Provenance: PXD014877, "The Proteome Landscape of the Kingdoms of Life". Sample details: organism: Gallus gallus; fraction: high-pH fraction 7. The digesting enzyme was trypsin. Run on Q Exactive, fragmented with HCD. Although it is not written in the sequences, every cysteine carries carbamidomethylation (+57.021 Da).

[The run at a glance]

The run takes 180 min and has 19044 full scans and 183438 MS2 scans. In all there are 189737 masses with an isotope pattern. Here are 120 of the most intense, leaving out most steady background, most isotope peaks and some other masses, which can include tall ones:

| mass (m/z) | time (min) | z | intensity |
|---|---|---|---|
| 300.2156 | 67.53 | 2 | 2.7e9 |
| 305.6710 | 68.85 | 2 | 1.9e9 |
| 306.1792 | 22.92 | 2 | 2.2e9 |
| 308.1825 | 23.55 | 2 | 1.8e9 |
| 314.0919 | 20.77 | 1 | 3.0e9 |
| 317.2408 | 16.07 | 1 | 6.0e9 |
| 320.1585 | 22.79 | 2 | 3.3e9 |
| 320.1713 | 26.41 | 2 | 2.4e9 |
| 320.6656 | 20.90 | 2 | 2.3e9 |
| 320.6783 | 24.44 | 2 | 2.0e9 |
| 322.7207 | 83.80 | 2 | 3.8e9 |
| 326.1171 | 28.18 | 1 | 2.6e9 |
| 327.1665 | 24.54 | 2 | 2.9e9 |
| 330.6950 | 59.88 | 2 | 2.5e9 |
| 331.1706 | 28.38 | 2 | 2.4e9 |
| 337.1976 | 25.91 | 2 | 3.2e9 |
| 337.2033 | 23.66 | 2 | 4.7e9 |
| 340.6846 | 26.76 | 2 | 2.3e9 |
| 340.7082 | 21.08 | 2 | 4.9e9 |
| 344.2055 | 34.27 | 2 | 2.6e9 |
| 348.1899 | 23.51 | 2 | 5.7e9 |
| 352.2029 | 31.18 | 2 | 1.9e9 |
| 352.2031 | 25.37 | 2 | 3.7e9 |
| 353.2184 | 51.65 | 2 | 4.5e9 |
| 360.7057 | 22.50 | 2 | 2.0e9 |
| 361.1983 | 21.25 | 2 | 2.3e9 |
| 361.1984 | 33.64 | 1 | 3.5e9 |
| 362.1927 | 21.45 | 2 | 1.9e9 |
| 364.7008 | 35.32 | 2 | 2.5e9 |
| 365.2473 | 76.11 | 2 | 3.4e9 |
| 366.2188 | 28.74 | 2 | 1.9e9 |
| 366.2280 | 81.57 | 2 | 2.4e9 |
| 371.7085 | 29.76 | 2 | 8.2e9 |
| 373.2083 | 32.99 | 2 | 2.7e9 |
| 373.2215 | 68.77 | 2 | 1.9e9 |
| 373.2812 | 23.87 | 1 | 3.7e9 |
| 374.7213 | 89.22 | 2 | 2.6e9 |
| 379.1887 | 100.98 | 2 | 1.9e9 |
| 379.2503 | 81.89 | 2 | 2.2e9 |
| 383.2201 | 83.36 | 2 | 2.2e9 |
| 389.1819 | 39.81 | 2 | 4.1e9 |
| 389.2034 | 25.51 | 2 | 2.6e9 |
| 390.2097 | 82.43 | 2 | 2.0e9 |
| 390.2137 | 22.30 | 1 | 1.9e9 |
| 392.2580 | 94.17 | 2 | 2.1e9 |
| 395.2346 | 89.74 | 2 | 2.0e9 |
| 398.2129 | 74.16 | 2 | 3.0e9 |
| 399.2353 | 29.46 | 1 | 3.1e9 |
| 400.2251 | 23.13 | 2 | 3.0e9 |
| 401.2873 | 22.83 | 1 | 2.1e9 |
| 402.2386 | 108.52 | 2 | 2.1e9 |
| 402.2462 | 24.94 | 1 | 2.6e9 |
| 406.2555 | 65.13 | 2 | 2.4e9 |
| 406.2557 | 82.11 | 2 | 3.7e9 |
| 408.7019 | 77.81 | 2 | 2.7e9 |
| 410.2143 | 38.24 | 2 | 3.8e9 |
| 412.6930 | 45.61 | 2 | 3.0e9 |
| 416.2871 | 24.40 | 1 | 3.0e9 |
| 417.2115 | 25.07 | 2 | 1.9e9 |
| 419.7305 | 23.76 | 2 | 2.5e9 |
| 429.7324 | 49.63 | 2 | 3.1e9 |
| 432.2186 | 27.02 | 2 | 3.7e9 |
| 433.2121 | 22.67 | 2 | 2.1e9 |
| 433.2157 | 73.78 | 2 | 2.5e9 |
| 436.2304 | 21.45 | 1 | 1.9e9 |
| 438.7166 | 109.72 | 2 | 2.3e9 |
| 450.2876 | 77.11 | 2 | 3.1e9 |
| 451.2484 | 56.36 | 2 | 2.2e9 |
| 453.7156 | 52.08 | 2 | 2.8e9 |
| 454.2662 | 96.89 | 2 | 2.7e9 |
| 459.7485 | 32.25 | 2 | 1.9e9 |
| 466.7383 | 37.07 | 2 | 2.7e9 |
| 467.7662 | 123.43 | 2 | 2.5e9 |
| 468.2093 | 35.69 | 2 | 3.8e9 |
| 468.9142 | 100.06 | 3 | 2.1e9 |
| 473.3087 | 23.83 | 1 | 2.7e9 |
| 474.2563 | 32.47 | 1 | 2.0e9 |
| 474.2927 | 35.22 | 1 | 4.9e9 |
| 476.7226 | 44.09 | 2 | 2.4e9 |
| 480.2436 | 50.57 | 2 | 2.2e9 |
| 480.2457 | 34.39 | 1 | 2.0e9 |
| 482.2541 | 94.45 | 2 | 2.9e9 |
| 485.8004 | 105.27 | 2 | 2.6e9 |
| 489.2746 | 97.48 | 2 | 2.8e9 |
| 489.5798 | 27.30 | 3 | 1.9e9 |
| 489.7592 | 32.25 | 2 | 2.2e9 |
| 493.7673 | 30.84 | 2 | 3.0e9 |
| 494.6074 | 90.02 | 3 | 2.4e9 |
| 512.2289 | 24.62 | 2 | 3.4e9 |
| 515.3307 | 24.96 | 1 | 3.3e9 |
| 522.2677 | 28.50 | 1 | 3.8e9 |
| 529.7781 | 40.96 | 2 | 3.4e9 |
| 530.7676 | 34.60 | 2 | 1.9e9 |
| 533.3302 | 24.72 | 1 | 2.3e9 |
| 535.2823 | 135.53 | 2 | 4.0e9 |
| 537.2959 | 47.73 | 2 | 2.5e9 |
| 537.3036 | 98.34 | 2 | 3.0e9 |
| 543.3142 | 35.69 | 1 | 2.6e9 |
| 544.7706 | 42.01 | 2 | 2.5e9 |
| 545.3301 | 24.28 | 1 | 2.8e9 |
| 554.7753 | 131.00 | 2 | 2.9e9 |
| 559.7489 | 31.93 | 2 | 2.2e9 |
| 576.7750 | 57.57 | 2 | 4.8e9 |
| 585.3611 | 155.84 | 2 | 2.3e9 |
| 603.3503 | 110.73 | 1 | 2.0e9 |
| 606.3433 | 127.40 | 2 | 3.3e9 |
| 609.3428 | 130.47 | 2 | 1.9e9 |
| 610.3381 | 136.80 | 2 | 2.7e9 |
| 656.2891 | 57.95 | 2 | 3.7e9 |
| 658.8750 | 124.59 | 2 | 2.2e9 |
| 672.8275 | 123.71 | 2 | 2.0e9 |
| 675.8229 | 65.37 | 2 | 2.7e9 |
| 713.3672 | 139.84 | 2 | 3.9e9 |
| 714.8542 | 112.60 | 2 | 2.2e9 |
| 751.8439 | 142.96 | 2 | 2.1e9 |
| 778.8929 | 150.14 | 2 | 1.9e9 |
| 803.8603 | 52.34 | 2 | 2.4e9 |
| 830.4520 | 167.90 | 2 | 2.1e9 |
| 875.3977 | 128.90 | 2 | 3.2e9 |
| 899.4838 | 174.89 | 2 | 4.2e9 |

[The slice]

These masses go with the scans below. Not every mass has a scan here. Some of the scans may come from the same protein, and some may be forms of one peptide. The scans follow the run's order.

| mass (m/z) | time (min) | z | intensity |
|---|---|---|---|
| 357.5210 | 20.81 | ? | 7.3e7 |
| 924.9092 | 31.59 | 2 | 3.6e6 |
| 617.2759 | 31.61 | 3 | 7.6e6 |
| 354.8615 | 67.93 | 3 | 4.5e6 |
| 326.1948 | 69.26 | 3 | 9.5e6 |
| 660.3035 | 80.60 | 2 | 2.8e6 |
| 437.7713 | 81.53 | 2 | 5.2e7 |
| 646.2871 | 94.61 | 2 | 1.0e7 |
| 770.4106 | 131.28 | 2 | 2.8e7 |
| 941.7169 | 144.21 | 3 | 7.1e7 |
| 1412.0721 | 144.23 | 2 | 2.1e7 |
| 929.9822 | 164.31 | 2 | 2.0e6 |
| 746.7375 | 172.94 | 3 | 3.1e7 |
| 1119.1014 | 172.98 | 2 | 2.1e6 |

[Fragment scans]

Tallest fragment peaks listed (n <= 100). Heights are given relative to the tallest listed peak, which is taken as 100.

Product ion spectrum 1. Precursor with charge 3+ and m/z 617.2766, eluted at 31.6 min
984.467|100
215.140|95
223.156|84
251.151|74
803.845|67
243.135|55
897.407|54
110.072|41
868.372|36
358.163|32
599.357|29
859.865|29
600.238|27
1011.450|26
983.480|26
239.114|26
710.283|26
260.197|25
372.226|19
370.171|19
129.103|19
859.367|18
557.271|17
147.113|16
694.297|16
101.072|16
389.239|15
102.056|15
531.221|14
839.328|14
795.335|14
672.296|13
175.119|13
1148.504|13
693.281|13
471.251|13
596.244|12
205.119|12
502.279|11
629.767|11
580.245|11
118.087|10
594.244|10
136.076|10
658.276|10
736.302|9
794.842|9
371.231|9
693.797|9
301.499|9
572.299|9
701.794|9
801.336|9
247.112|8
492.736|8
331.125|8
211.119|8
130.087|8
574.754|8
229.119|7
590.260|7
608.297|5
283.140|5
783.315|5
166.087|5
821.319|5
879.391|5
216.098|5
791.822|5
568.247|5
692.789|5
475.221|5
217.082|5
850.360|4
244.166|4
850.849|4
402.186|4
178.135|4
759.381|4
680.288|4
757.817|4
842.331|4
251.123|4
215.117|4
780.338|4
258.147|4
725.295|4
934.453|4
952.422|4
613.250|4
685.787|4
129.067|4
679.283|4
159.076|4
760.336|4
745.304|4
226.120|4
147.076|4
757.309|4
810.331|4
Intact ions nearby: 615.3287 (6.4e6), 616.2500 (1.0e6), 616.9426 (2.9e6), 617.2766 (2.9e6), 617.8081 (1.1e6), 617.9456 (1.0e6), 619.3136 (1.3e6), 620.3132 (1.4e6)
Match: IESDQQHNPQDHAGSSV via the M+1 peak
Confidence: 0.99
Protein: Round spermatid basic protein 1 like (RSBN1, A0A8V1AAX6)
Fragment assignments: {"215.140": "a2", "803.845": "y15 2+", "243.135": "b2", "897.407": "y9", "110.072": "imm H", "868.372": "y16 2+", "859.865": "y16-NH3 2+", "1011.450": "y10", "859.367": "y16-H2O 2+", "557.271": "y6", "694.297": "y13-NH3 2+", "101.072": "imm Q", "102.056": "imm E", "795.335": "y15-NH3 2+", "672.296": "y7", "1148.504": "y11", "205.119": "y2", "118.087": "y1", "794.842": "y15-H2O 2+", "331.125": "internal-SDQ", "574.754": "y11 2+", "783.315": "y8-NH3", "879.391": "y9-H2O", "216.098": "internal-AGS", "952.422": "b8", "760.336": "y14 2+"}

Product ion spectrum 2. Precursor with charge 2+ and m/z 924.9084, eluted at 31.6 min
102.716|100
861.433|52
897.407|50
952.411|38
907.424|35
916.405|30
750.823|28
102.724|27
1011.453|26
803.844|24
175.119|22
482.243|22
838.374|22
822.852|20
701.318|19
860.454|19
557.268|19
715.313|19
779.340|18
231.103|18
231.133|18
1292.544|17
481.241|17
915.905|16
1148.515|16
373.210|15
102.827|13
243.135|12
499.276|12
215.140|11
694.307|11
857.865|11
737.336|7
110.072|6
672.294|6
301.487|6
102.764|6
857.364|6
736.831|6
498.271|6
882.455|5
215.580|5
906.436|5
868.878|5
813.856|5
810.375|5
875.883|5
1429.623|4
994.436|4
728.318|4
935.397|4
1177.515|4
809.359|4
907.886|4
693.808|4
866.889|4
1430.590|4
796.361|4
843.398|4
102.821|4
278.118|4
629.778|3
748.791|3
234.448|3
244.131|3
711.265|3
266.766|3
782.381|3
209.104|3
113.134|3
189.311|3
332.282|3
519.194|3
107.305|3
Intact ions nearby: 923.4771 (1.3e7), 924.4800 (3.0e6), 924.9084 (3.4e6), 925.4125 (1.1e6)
Match: IESDQQHNPQDHAGSSV
Confidence: 0.99
Protein: Round spermatid basic protein 1 like (RSBN1, A0A8V1AAX6)
Fragment assignments: {"897.407": "y9", "952.411": "b8", "916.405": "parent-NH3 2+", "750.823": "b13 2+", "1011.453": "y10", "803.844": "y15 2+", "838.374": "b7", "822.852": "b15 2+", "701.318": "b6", "557.268": "y6", "715.313": "b12 2+", "779.340": "b14 2+", "1292.544": "b11", "915.905": "parent-H2O 2+", "1148.515": "y11", "243.135": "b2", "215.140": "a2", "694.307": "y13-NH3 2+", "857.865": "b16-NH3 2+", "110.072": "imm H", "672.294": "y7", "857.364": "b16-H2O 2+", "813.856": "b15-H2O 2+", "810.375": "a7", "1429.623": "b12", "994.436": "y10-NH3", "935.397": "b8-NH3", "1177.515": "b10", "693.808": "y13-H2O 2+", "629.778": "y12-H2O 2+", "209.104": "internal-HA"}

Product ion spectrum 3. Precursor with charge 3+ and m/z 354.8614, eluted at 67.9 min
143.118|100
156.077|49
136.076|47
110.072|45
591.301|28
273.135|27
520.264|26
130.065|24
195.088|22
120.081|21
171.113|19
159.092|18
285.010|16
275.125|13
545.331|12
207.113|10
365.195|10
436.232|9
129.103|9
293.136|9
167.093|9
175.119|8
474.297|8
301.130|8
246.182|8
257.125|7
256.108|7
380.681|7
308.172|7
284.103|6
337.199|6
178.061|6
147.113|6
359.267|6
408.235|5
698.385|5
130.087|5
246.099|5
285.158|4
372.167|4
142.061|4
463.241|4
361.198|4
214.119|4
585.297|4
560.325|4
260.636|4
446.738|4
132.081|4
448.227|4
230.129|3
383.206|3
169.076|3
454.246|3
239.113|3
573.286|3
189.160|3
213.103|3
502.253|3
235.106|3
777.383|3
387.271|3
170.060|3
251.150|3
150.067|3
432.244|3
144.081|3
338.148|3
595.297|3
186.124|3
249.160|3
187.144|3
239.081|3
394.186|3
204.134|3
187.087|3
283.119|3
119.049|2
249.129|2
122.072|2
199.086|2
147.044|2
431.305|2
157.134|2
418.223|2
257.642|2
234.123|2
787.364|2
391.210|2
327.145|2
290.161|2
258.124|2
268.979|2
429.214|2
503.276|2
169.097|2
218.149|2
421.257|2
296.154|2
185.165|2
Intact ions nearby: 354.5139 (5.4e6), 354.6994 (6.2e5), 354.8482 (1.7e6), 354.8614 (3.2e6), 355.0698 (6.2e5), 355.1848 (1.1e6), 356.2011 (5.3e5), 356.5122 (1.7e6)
Match: GIGHLTNLTH
Confidence: 0.99
Protein: Leucine-rich repeat protein SHOC-2 (SHOC2, Q5F4C4)
Fragment assignments: {"143.118": "a2", "156.077": "y1", "110.072": "imm H", "171.113": "b2", "365.195": "b4", "257.125": "y2", "308.172": "internal-IGH", "337.199": "a4", "698.385": "y6", "585.297": "y5", "446.738": "y8 2+", "454.246": "b9 2+", "239.113": "y2-H2O", "418.223": "y7 2+", "290.161": "b6 2+", "503.276": "y9 2+", "421.257": "internal-IGHL"}

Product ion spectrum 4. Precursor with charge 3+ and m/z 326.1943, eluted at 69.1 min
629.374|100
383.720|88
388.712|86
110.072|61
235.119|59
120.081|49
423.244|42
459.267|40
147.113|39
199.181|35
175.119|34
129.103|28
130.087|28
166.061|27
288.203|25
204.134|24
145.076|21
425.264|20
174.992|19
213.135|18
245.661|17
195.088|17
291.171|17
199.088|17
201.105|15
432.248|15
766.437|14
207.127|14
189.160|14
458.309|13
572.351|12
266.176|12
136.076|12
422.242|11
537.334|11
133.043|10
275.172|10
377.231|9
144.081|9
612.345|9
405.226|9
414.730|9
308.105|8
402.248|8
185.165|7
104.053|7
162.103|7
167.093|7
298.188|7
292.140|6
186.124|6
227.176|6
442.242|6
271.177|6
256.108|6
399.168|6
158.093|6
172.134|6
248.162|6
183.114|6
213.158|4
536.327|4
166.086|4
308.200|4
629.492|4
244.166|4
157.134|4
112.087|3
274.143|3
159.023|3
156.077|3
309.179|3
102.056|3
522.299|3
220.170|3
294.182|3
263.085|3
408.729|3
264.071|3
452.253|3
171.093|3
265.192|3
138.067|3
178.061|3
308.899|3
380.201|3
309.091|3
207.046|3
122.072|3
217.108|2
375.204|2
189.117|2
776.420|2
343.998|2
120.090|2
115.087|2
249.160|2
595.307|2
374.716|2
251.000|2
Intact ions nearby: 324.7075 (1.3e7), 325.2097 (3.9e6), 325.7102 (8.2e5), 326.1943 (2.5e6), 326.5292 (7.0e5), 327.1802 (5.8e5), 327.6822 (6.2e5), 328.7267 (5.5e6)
Match: LPHGIGNLR
Confidence: 0.50
Alternative assignments: LPHGLGNLR, 0.50
Mass alone cannot separate the I and L versions.
Protein: Leucine-rich repeat protein SHOC-2 (SHOC2, Q5F4C4)
Fragment assignments, taking the likeliest candidate: {"629.374": "y6", "383.720": "y7 2+", "110.072": "imm H", "459.267": "y4", "175.119": "y1", "288.203": "y2", "432.248": "y8 2+", "766.437": "y7", "572.351": "y5", "377.231": "a4", "612.345": "y6-NH3", "405.226": "b4", "402.248": "y3", "292.140": "internal-PHG", "442.242": "y4-NH3", "271.177": "y2-NH3", "158.093": "y1-NH3", "112.087": "imm R-NH3", "375.204": "y7-NH3 2+"}

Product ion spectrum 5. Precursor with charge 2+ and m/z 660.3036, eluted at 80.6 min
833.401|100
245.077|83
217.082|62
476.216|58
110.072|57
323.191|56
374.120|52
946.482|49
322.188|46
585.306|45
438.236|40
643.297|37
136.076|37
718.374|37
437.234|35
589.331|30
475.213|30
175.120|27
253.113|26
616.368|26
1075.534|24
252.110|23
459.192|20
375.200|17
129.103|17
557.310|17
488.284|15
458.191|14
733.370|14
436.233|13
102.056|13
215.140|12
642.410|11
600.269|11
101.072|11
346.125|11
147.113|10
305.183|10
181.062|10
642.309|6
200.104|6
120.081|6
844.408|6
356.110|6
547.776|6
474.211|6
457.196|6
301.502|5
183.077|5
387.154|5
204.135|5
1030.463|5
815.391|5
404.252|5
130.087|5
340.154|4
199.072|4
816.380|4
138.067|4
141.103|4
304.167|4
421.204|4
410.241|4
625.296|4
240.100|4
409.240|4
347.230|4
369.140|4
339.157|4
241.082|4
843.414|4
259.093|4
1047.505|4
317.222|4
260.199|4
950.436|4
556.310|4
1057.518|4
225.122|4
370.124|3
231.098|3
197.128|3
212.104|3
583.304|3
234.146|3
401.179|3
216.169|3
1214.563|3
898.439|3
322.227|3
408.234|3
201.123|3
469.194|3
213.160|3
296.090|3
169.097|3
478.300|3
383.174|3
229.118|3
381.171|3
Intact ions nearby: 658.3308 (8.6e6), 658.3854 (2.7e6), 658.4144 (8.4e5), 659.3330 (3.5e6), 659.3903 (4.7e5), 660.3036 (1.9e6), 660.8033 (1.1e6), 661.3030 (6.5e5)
Match: DEELDETLAER
Confidence: 0.99
Protein: Mitochondrial import receptor subunit TOM22 homolog (TOMM22, A0A8V0YNP8)
Fragment assignments: {"833.401": "y7", "245.077": "b2", "217.082": "a2", "374.120": "b3", "946.482": "y8", "718.374": "y6", "589.331": "y5", "175.120": "y1", "1075.534": "y9", "375.200": "y3", "488.284": "y4", "102.056": "imm E", "346.125": "a3", "356.110": "b3-H2O", "815.391": "y7-H2O", "816.380": "y7-NH3", "1057.518": "y9-H2O", "469.194": "b4-H2O"}

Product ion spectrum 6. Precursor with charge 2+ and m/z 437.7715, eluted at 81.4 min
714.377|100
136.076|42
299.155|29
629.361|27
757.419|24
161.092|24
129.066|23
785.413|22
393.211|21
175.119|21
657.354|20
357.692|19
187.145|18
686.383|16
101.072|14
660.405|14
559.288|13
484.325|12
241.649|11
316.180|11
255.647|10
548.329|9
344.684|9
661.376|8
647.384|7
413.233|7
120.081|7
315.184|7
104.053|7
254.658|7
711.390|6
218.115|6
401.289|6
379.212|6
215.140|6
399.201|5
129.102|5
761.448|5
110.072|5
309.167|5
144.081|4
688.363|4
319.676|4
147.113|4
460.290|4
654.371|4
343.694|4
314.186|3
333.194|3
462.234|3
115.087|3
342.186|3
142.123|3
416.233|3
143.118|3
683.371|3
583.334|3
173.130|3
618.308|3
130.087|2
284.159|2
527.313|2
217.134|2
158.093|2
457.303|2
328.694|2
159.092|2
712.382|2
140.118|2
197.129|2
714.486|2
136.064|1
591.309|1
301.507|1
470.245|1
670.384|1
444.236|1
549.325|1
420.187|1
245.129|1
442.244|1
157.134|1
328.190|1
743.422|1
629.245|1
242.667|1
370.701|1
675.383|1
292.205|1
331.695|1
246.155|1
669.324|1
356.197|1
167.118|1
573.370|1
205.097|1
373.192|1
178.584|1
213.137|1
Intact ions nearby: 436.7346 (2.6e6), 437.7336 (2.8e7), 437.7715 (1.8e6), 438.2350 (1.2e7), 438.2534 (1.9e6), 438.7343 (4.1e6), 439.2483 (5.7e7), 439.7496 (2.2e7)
Match: LTSLTLAR
Confidence: 0.85
Protein: Leucine-rich repeat protein SHOC-2 (SHOC2, Q5F4C4)
Fragment assignments: {"175.119": "y1", "187.145": "a2", "660.405": "y6", "215.140": "b2", "761.448": "y7", "460.290": "y4", "284.159": "b3-H2O", "158.093": "y1-NH3", "197.129": "b2-H2O", "246.155": "y2", "573.370": "y5"}

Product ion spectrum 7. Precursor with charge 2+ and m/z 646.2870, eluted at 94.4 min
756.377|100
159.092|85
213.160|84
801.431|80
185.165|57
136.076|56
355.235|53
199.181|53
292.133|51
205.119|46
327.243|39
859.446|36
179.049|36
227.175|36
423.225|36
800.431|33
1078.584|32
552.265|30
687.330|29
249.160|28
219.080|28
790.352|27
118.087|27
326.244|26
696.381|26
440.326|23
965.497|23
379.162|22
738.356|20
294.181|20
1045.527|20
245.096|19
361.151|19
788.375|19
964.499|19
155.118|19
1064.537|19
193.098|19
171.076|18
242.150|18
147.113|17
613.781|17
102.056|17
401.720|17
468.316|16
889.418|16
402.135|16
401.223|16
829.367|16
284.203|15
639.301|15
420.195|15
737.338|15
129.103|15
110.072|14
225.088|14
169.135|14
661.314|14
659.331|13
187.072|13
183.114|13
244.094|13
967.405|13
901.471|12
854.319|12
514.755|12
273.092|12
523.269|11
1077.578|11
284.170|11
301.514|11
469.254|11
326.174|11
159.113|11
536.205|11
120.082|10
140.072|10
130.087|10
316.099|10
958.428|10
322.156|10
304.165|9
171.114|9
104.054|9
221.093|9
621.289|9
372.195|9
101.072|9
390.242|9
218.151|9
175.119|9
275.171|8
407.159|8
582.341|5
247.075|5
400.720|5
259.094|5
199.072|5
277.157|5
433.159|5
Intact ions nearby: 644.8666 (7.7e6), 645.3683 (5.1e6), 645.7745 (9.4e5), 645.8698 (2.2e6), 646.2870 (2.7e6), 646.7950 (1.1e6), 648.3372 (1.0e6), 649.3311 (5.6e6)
Match: ADGYEPPVQ(deam)ESV
Confidence: 0.98
Protein: Small ribosomal subunit protein eS1 (RPS3A, P61247, Homo sapiens)
Fragment assignments: {"756.377": "y7", "136.076": "imm Y", "205.119": "y2", "118.087": "y1", "379.162": "a4", "738.356": "y7-H2O", "102.056": "imm E", "829.367": "b8", "659.331": "y6", "187.072": "b2", "244.094": "b3", "536.205": "b5", "958.428": "b9", "407.159": "b4"}

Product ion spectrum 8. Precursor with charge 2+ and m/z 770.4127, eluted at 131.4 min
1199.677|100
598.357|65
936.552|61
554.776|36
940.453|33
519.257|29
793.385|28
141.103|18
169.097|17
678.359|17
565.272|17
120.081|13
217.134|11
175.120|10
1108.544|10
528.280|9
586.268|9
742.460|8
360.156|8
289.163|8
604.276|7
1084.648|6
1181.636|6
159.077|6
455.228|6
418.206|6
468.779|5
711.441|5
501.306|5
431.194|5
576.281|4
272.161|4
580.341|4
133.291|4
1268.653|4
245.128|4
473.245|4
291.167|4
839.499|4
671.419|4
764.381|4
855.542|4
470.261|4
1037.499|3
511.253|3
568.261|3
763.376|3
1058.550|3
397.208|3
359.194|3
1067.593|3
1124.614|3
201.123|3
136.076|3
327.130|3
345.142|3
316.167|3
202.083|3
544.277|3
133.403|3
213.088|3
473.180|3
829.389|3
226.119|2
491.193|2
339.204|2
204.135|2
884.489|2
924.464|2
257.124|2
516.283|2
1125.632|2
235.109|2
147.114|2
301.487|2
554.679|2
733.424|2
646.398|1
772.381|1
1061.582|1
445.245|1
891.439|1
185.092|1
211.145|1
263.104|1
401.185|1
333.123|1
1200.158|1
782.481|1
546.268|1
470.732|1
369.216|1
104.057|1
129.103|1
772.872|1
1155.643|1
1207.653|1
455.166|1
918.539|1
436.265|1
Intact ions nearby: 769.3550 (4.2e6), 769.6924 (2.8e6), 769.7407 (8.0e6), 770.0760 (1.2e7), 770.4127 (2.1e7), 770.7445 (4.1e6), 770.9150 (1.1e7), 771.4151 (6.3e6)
Match: TGLSGGMPGALPPLSGK
Confidence: 0.99
Protein: Mitochondrial import receptor subunit TOM22 homolog (TOMM22, A0A8V0YNP8)
Fragment assignments: {"598.357": "y6", "936.552": "y10", "586.268": "b7-H2O", "604.276": "b7", "1181.636": "y13", "159.077": "b2", "455.228": "b6-H2O", "468.779": "y10 2+", "711.441": "y7", "501.306": "y5", "576.281": "a7", "272.161": "b3", "580.341": "y6-H2O", "291.167": "y3", "839.499": "y9", "359.194": "b4", "1067.593": "y11", "1124.614": "y12", "202.083": "internal-SGG", "829.389": "b10", "226.119": "internal-PGA", "339.204": "internal-PGAL", "204.135": "y2", "924.464": "b11-H2O", "147.114": "y1", "333.123": "internal-SGGM", "782.481": "y8", "129.103": "y1-H2O", "918.539": "y10-H2O"}

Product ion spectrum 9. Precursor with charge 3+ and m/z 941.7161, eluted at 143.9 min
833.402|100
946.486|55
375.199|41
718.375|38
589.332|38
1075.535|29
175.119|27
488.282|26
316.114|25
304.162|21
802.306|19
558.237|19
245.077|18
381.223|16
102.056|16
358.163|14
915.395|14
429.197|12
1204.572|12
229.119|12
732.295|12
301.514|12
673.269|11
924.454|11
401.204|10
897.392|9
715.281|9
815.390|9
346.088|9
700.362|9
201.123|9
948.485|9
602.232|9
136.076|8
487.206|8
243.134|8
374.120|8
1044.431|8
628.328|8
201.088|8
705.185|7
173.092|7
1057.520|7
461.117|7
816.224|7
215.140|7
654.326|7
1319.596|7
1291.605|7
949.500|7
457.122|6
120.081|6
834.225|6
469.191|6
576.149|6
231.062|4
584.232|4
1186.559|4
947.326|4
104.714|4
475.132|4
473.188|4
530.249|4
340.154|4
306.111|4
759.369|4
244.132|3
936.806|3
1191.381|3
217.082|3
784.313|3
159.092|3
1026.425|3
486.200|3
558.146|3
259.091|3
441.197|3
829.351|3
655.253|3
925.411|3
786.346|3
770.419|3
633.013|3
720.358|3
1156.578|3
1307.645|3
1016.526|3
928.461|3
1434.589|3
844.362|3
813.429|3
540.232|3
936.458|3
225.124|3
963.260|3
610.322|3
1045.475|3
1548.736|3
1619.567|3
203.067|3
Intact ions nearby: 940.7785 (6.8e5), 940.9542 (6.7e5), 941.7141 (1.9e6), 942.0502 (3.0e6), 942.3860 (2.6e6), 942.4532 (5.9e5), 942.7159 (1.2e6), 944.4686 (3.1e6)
Compared with scan 5, the neutral mass is about 1503.53 Da heavier. The peaks in common include that scan's y1, y3, y4, y5, y6, y7, y8 and y9.
Match: AEDLEDELEDDDDDEELDETLAER
Confidence: 0.99
Protein: Mitochondrial import receptor subunit TOM22 homolog (TOMM22, A0A8V0YNP8)
Fragment assignments: {"833.402": "y7", "946.486": "y8", "375.199": "y3", "718.375": "y6", "589.332": "y5", "1075.535": "y9", "175.119": "y1", "488.282": "y4", "316.114": "b3", "304.162": "y2", "802.306": "b7", "558.237": "b5", "245.077": "internal-ED", "102.056": "imm E", "358.163": "internal-EDL", "915.395": "b8", "429.197": "b4", "1204.572": "y10", "229.119": "internal-DL", "673.269": "b6", "401.204": "a4", "897.392": "b8-H2O", "815.390": "y7-H2O", "346.088": "internal-DDD", "700.362": "y6-H2O", "201.123": "internal-DL-CO", "487.206": "internal-EDLE", "243.134": "internal-LE", "374.120": "internal-EDE", "1044.431": "b9", "201.088": "b2", "173.092": "a2", "1057.520": "y9-H2O", "461.117": "internal-DDDD", "215.140": "internal-TL", "1319.596": "y11", "231.062": "internal-DD", "1186.559": "y10-H2O", "475.132": "internal-EDDD", "473.188": "internal-DLED", "530.249": "a5", "340.154": "internal-EDL-H2O", "217.082": "internal-ED-CO", "1026.425": "b9-H2O", "259.091": "internal-EE", "655.253": "b6-H2O", "540.232": "b5-H2O", "225.124": "internal-LE-H2O", "1619.567": "b14", "203.067": "internal-DD-CO"}

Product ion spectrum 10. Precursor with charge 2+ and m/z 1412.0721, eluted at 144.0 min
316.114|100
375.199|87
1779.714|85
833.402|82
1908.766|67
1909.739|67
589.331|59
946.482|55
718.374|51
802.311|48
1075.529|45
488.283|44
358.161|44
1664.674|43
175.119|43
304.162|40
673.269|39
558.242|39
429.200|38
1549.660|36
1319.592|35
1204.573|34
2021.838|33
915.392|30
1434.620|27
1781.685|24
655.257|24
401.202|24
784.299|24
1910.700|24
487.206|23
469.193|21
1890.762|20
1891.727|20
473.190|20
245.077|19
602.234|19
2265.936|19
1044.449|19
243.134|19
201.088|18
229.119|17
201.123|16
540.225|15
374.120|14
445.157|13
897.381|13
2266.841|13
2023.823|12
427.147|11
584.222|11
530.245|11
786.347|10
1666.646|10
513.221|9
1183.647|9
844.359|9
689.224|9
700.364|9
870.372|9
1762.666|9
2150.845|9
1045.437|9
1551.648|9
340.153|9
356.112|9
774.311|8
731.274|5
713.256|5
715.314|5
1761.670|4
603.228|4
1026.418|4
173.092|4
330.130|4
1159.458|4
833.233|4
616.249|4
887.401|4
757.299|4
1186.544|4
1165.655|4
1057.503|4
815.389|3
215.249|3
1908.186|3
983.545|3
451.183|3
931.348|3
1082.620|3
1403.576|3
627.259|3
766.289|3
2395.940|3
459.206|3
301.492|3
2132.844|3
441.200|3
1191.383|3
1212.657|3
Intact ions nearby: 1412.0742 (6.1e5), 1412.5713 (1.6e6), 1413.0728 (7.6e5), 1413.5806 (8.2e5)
The same neutral mass as scan 9, at another charge and at about the same time. Recurring here: scan 9's y4, y5, y6, y7, y8, y9, y10 and y11.
Match: AEDLEDELEDDDDDEELDETLAER
Confidence: 0.99
Protein: Mitochondrial import receptor subunit TOM22 homolog (TOMM22, A0A8V0YNP8)
Fragment assignments: {"316.114": "b3", "375.199": "y3", "1779.714": "y15", "833.402": "y7", "1908.766": "y16", "589.331": "y5", "946.482": "y8", "718.374": "y6", "802.311": "b7", "1075.529": "y9", "488.283": "y4", "358.161": "internal-EDL", "1664.674": "y14", "175.119": "y1", "304.162": "y2", "673.269": "b6", "558.242": "b5", "429.200": "b4", "1549.660": "y13", "1319.592": "y11", "1204.573": "y10", "2021.838": "y17", "915.392": "b8", "1434.620": "y12", "655.257": "b6-H2O", "401.202": "a4", "784.299": "b7-H2O", "487.206": "internal-EDLE", "1890.762": "y16-H2O", "1891.727": "y16-NH3", "473.190": "internal-DLED", "245.077": "internal-ED", "2265.936": "y19", "1044.449": "b9", "243.134": "internal-LE", "201.088": "b2", "229.119": "internal-DL", "201.123": "internal-DL-CO", "540.225": "b5-H2O", "374.120": "internal-EDE", "897.381": "b8-H2O", "530.245": "a5", "700.364": "y6-H2O", "1762.666": "y15-NH3", "2150.845": "y18", "340.153": "internal-EDL-H2O", "356.112": "internal-EDE-H2O", "1761.670": "y15-H2O", "1026.418": "b9-H2O", "173.092": "a2", "1159.458": "b10", "887.401": "a8", "1186.544": "y10-H2O", "1057.503": "y9-H2O", "815.389": "y7-H2O", "1403.576": "parent-NH3 2+", "459.206": "internal-LDET", "2132.844": "y18-H2O"}

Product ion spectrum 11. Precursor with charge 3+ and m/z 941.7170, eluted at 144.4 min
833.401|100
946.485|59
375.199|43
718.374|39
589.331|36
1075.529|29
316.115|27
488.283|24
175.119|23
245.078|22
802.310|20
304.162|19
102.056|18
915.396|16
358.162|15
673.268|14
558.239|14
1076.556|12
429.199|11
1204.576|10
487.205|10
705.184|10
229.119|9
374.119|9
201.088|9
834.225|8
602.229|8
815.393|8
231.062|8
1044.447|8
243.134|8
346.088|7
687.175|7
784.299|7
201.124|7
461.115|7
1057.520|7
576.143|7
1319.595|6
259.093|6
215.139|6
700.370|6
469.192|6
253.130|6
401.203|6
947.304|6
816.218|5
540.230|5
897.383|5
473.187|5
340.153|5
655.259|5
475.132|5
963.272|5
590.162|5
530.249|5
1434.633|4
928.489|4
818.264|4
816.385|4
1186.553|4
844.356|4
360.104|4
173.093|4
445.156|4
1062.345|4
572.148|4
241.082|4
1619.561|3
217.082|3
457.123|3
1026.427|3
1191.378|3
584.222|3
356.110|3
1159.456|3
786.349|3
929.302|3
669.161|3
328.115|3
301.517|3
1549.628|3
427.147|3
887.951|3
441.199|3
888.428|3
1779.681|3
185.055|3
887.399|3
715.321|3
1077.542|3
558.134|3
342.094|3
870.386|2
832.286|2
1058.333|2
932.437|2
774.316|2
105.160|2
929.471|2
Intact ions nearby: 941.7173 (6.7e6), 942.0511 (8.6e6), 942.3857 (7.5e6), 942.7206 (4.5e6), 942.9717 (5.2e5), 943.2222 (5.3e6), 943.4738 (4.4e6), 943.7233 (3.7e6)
The same neutral mass as scan 10, at another charge and at about the same time. The peaks in common include scan 10's y5, y6, y7, y8, y9, y10, y11 and y12.
Match: AEDLEDELEDDDDDEELDETLAER
Confidence: 0.99
Protein: Mitochondrial import receptor subunit TOM22 homolog (TOMM22, A0A8V0YNP8)
Fragment assignments: {"833.401": "y7", "946.485": "y8", "375.199": "y3", "718.374": "y6", "589.331": "y5", "1075.529": "y9", "316.115": "b3", "488.283": "y4", "175.119": "y1", "245.078": "internal-ED", "802.310": "b7", "304.162": "y2", "102.056": "imm E", "915.396": "b8", "358.162": "internal-EDL", "673.268": "b6", "558.239": "b5", "429.199": "b4", "1204.576": "y10", "487.205": "internal-EDLE", "229.119": "internal-DL", "374.119": "internal-EDE", "201.088": "b2", "815.393": "y7-H2O", "231.062": "internal-DD", "1044.447": "b9", "243.134": "internal-LE", "346.088": "internal-DDD", "784.299": "b7-H2O", "201.124": "internal-DL-CO", "461.115": "internal-DDDD", "1057.520": "y9-H2O", "1319.595": "y11", "259.093": "internal-EE", "215.139": "internal-TL", "700.370": "y6-H2O", "401.203": "a4", "540.230": "b5-H2O", "897.383": "b8-H2O", "473.187": "internal-DLED", "340.153": "internal-EDL-H2O", "655.259": "b6-H2O", "475.132": "internal-EDDD", "530.249": "a5", "1434.633": "y12", "1186.553": "y10-H2O", "360.104": "internal-EDD", "173.093": "a2", "241.082": "internal-EE-H2O", "1619.561": "b14", "217.082": "internal-ED-CO", "1026.427": "b9-H2O", "356.110": "internal-EDE-H2O", "1159.456": "b10", "887.399": "a8", "342.094": "internal-EDD-H2O", "774.316": "a7"}

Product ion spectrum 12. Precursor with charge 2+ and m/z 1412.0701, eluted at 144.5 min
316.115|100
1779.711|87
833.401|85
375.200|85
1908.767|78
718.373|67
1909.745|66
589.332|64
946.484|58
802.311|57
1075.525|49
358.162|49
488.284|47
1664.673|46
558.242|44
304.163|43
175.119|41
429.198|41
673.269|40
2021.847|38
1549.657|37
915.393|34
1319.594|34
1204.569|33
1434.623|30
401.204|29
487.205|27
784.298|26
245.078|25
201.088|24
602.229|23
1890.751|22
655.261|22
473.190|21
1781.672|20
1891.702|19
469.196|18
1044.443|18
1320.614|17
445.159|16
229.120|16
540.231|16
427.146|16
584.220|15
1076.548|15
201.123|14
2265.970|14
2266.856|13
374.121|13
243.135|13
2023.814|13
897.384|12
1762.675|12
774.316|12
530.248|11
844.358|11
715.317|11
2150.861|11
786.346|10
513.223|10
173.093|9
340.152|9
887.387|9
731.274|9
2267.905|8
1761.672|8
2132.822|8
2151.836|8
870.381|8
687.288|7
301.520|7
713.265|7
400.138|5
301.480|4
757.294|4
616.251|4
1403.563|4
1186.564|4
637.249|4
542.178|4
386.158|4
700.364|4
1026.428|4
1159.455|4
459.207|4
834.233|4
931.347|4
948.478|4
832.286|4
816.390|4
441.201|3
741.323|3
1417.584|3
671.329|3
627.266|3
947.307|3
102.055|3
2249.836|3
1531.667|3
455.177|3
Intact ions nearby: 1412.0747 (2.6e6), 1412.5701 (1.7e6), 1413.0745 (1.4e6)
Same neutral mass as scan 9, in a different charge state. The peaks in common include that scan's y4, y5, y6, y7, y8, y9, y10 and y11.
Match: AEDLEDELEDDDDDEELDETLAER
Confidence: 0.99
Protein: Mitochondrial import receptor subunit TOM22 homolog (TOMM22, A0A8V0YNP8)
Fragment assignments: {"316.115": "b3", "1779.711": "y15", "833.401": "y7", "375.200": "y3", "1908.767": "y16", "718.373": "y6", "589.332": "y5", "946.484": "y8", "802.311": "b7", "1075.525": "y9", "358.162": "internal-EDL", "488.284": "y4", "1664.673": "y14", "558.242": "b5", "304.163": "y2", "175.119": "y1", "429.198": "b4", "673.269": "b6", "2021.847": "y17", "1549.657": "y13", "915.393": "b8", "1319.594": "y11", "1204.569": "y10", "1434.623": "y12", "401.204": "a4", "487.205": "internal-EDLE", "784.298": "b7-H2O", "245.078": "internal-ED", "201.088": "b2", "1890.751": "y16-H2O", "655.261": "b6-H2O", "473.190": "internal-DLED", "1891.702": "y16-NH3", "1044.443": "b9", "229.120": "internal-DL", "540.231": "b5-H2O", "201.123": "internal-DL-CO", "374.121": "internal-EDE", "243.135": "internal-LE", "897.384": "b8-H2O", "1762.675": "y15-NH3", "774.316": "a7", "530.248": "a5", "2150.861": "y18", "173.093": "a2", "340.152": "internal-EDL-H2O", "1403.563": "parent-NH3 2+", "1186.564": "y10-H2O", "700.364": "y6-H2O", "1026.428": "b9-H2O", "1159.455": "b10", "459.207": "internal-LDET", "1417.584": "y12-NH3", "102.055": "imm E"}

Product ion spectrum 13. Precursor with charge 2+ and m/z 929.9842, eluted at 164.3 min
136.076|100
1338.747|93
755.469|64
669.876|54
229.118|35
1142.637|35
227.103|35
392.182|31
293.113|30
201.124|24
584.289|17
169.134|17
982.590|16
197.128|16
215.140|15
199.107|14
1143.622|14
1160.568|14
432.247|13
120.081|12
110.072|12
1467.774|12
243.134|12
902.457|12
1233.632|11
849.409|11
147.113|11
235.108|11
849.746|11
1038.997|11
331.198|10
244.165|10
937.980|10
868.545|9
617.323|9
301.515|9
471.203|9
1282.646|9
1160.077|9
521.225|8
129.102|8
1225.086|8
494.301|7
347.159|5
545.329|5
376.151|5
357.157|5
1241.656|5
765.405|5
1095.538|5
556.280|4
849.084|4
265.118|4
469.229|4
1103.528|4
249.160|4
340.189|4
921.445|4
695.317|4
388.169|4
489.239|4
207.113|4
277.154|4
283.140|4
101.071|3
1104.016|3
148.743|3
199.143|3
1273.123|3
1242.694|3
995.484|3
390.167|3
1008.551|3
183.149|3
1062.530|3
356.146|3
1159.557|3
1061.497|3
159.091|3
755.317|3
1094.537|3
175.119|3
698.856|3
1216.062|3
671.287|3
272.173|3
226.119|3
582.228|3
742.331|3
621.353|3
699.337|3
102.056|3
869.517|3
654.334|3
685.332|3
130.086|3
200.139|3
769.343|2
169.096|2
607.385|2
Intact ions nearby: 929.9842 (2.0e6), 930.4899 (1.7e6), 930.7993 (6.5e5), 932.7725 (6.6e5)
Match: DLYEPVCNIPIITSPK
Confidence: 0.99
Protein: BTB/POZ domain-containing adapter for CUL3-mediated RhoA degradation protein 2 (TNFAIP1, Q5F3E8)
Fragment assignments: {"136.076": "imm Y", "1338.747": "y12", "755.469": "y7", "669.876": "y12 2+", "229.118": "b2", "1142.637": "y10", "227.103": "internal-EP", "392.182": "b3", "293.113": "internal-YE", "201.124": "a2", "584.289": "internal-PVCNI", "169.134": "internal-PV-CO", "982.590": "y9", "197.128": "internal-PV", "215.140": "internal-IT", "199.107": "internal-EP-CO", "432.247": "y4", "1467.774": "y13", "147.113": "y1", "331.198": "y3", "244.165": "y2", "868.545": "y8", "471.203": "internal-PVCN", "521.225": "b4", "129.102": "y1-H2O", "545.329": "y5", "357.157": "internal-PVC", "265.118": "internal-YE-CO", "249.160": "internal-LY-CO", "277.154": "internal-LY", "390.167": "internal-YEP", "621.353": "y11 2+", "699.337": "b6-H2O", "102.056": "imm E", "130.086": "y1-NH3"}

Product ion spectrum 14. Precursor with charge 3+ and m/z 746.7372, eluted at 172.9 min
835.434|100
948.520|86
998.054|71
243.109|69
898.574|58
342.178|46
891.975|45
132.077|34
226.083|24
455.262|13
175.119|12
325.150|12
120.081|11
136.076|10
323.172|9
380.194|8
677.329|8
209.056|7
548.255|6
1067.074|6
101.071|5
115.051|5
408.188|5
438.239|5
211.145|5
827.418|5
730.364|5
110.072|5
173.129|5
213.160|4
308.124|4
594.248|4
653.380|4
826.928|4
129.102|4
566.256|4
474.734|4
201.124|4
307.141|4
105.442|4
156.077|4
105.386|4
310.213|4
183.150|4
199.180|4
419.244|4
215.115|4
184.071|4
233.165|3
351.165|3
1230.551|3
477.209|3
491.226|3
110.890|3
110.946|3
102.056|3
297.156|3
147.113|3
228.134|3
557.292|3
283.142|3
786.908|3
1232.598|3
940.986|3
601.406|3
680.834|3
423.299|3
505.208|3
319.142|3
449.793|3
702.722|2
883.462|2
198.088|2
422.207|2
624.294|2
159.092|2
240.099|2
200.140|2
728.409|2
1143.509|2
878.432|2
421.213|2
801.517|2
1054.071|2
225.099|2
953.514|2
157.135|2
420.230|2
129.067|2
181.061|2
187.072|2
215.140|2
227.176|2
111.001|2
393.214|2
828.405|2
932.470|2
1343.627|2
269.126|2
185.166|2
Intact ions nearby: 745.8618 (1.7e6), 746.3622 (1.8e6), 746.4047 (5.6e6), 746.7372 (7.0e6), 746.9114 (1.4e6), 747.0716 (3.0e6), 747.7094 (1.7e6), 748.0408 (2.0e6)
Match: NQVIIPLVLSPDRDEEIMR via the M+1 peak
Confidence: 0.99
Protein: Mediator of RNA polymerase II transcription subunit 8 (MED8, A0A8V0ZI63)
Fragment assignments: {"835.434": "y14 2+", "948.520": "y16 2+", "998.054": "y17 2+", "243.109": "b2", "342.178": "b3", "891.975": "y15 2+", "226.083": "b2-NH3", "455.262": "b4", "175.119": "y1", "325.150": "b3-NH3", "677.329": "y5", "101.071": "imm Q", "438.239": "b4-NH3", "211.145": "internal-IP", "730.364": "y12 2+", "173.129": "internal-LS-CO", "213.160": "internal-VI", "826.928": "y14-NH3 2+", "474.734": "y7 2+", "201.124": "internal-LS", "310.213": "internal-PLV", "183.150": "internal-IP-CO", "199.180": "internal-II-CO", "419.244": "y3", "215.115": "a2", "1230.551": "y10-NH3", "102.056": "imm E", "228.134": "internal-QV", "786.908": "y13 2+", "680.834": "y11 2+", "423.299": "internal-VIIP", "883.462": "y15-NH3 2+", "624.294": "y10 2+", "200.140": "internal-QV-CO", "1143.509": "y9-NH3", "225.099": "b2-H2O", "227.176": "internal-II", "1343.627": "y11-NH3", "185.166": "internal-VI-CO"}

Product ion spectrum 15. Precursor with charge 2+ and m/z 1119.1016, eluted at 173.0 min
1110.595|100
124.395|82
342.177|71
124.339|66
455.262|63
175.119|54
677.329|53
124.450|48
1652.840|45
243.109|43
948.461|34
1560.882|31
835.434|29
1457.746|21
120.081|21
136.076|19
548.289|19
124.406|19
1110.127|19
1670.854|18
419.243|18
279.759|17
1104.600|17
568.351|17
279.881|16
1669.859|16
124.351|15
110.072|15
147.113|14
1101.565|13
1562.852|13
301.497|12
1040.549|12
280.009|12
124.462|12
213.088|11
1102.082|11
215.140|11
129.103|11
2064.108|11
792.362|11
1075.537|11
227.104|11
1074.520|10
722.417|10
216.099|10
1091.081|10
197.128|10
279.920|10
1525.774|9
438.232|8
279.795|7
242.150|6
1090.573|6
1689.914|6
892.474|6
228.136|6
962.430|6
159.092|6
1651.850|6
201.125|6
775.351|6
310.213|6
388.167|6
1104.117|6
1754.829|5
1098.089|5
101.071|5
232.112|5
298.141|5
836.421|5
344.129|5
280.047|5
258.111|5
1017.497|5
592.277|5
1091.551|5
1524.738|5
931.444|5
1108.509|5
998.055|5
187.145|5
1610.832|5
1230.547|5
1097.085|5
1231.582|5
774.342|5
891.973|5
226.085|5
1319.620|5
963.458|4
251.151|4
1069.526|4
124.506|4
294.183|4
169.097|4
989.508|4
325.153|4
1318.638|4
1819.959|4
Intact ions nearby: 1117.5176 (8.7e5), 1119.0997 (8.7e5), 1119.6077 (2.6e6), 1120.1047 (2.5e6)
Match: NQVIIPLVLSPDRDEEIMR
Confidence: 0.99
Protein: Mediator of RNA polymerase II transcription subunit 8 (MED8, A0A8V0ZI63)
Fragment assignments: {"1110.595": "parent-NH3 2+", "342.177": "b3", "455.262": "b4", "175.119": "y1", "677.329": "y5", "1652.840": "y14-NH3", "243.109": "b2", "948.461": "y7", "1560.882": "b14", "835.434": "y14 2+", "548.289": "y4", "1670.854": "y14 M+1", "419.243": "y3", "568.351": "b5", "1669.859": "y14", "213.088": "internal-PD", "792.362": "y6", "438.232": "b4-NH3", "1689.914": "b15", "892.474": "y15 2+ M+1", "228.136": "internal-QV", "1651.850": "y14-H2O", "201.125": "internal-LS", "310.213": "internal-PLV", "101.071": "imm Q", "931.444": "y7-NH3", "998.055": "y17 2+", "1230.547": "y10-NH3", "774.342": "y6-H2O", "891.973": "y15 2+", "226.085": "b2-NH3", "325.153": "b3-NH3"}

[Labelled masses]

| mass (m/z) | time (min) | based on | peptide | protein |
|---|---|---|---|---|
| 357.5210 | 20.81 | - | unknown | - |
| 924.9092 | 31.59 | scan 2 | IESDQQHNPQDHAGSSV | RSBN1 |
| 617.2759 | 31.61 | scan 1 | IESDQQHNPQDHAGSSV via the M+1 peak | RSBN1 |
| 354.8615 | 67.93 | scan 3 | GIGHLTNLTH | SHOC2 |
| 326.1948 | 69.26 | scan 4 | LPHGIGNLR (I or L uncertain) | SHOC2 |
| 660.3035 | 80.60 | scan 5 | DEELDETLAER | TOMM22 |
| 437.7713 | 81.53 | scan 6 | LTSLTLAR | SHOC2 |
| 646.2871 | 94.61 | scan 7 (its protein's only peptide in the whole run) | ADGYEPPVQ(deam)ESV | RPS3A (rests on one peptide) |
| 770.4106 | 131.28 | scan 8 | TGLSGGMPGALPPLSGK | TOMM22 |
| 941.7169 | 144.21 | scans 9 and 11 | AEDLEDELEDDDDDEELDETLAER | TOMM22 |
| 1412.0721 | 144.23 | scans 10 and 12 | AEDLEDELEDDDDDEELDETLAER | TOMM22 |
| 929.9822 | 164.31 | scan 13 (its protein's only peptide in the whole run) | DLYEPVCNIPIITSPK | TNFAIP1 (rests on one peptide) |
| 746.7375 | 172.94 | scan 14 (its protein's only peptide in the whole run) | NQVIIPLVLSPDRDEEIMR via the M+1 peak | MED8 (rests on one peptide) |
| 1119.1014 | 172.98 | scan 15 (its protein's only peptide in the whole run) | NQVIIPLVLSPDRDEEIMR | MED8 (rests on one peptide) |

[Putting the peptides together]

- Scans 3, 4 and 6: 3 peptides of Leucine-rich repeat protein SHOC-2 (SHOC2, Q5F4C4). These scans cover residues 333-340, 440-448 and 489-498 of its 529 residues.
- Scans 5, 8, 9, 10, 11 and 12: 3 peptides of Mitochondrial import receptor subunit TOM22 homolog (TOMM22, A0A8V0YNP8). These scans cover residues 115-138 and 216-232 of its 233 residues.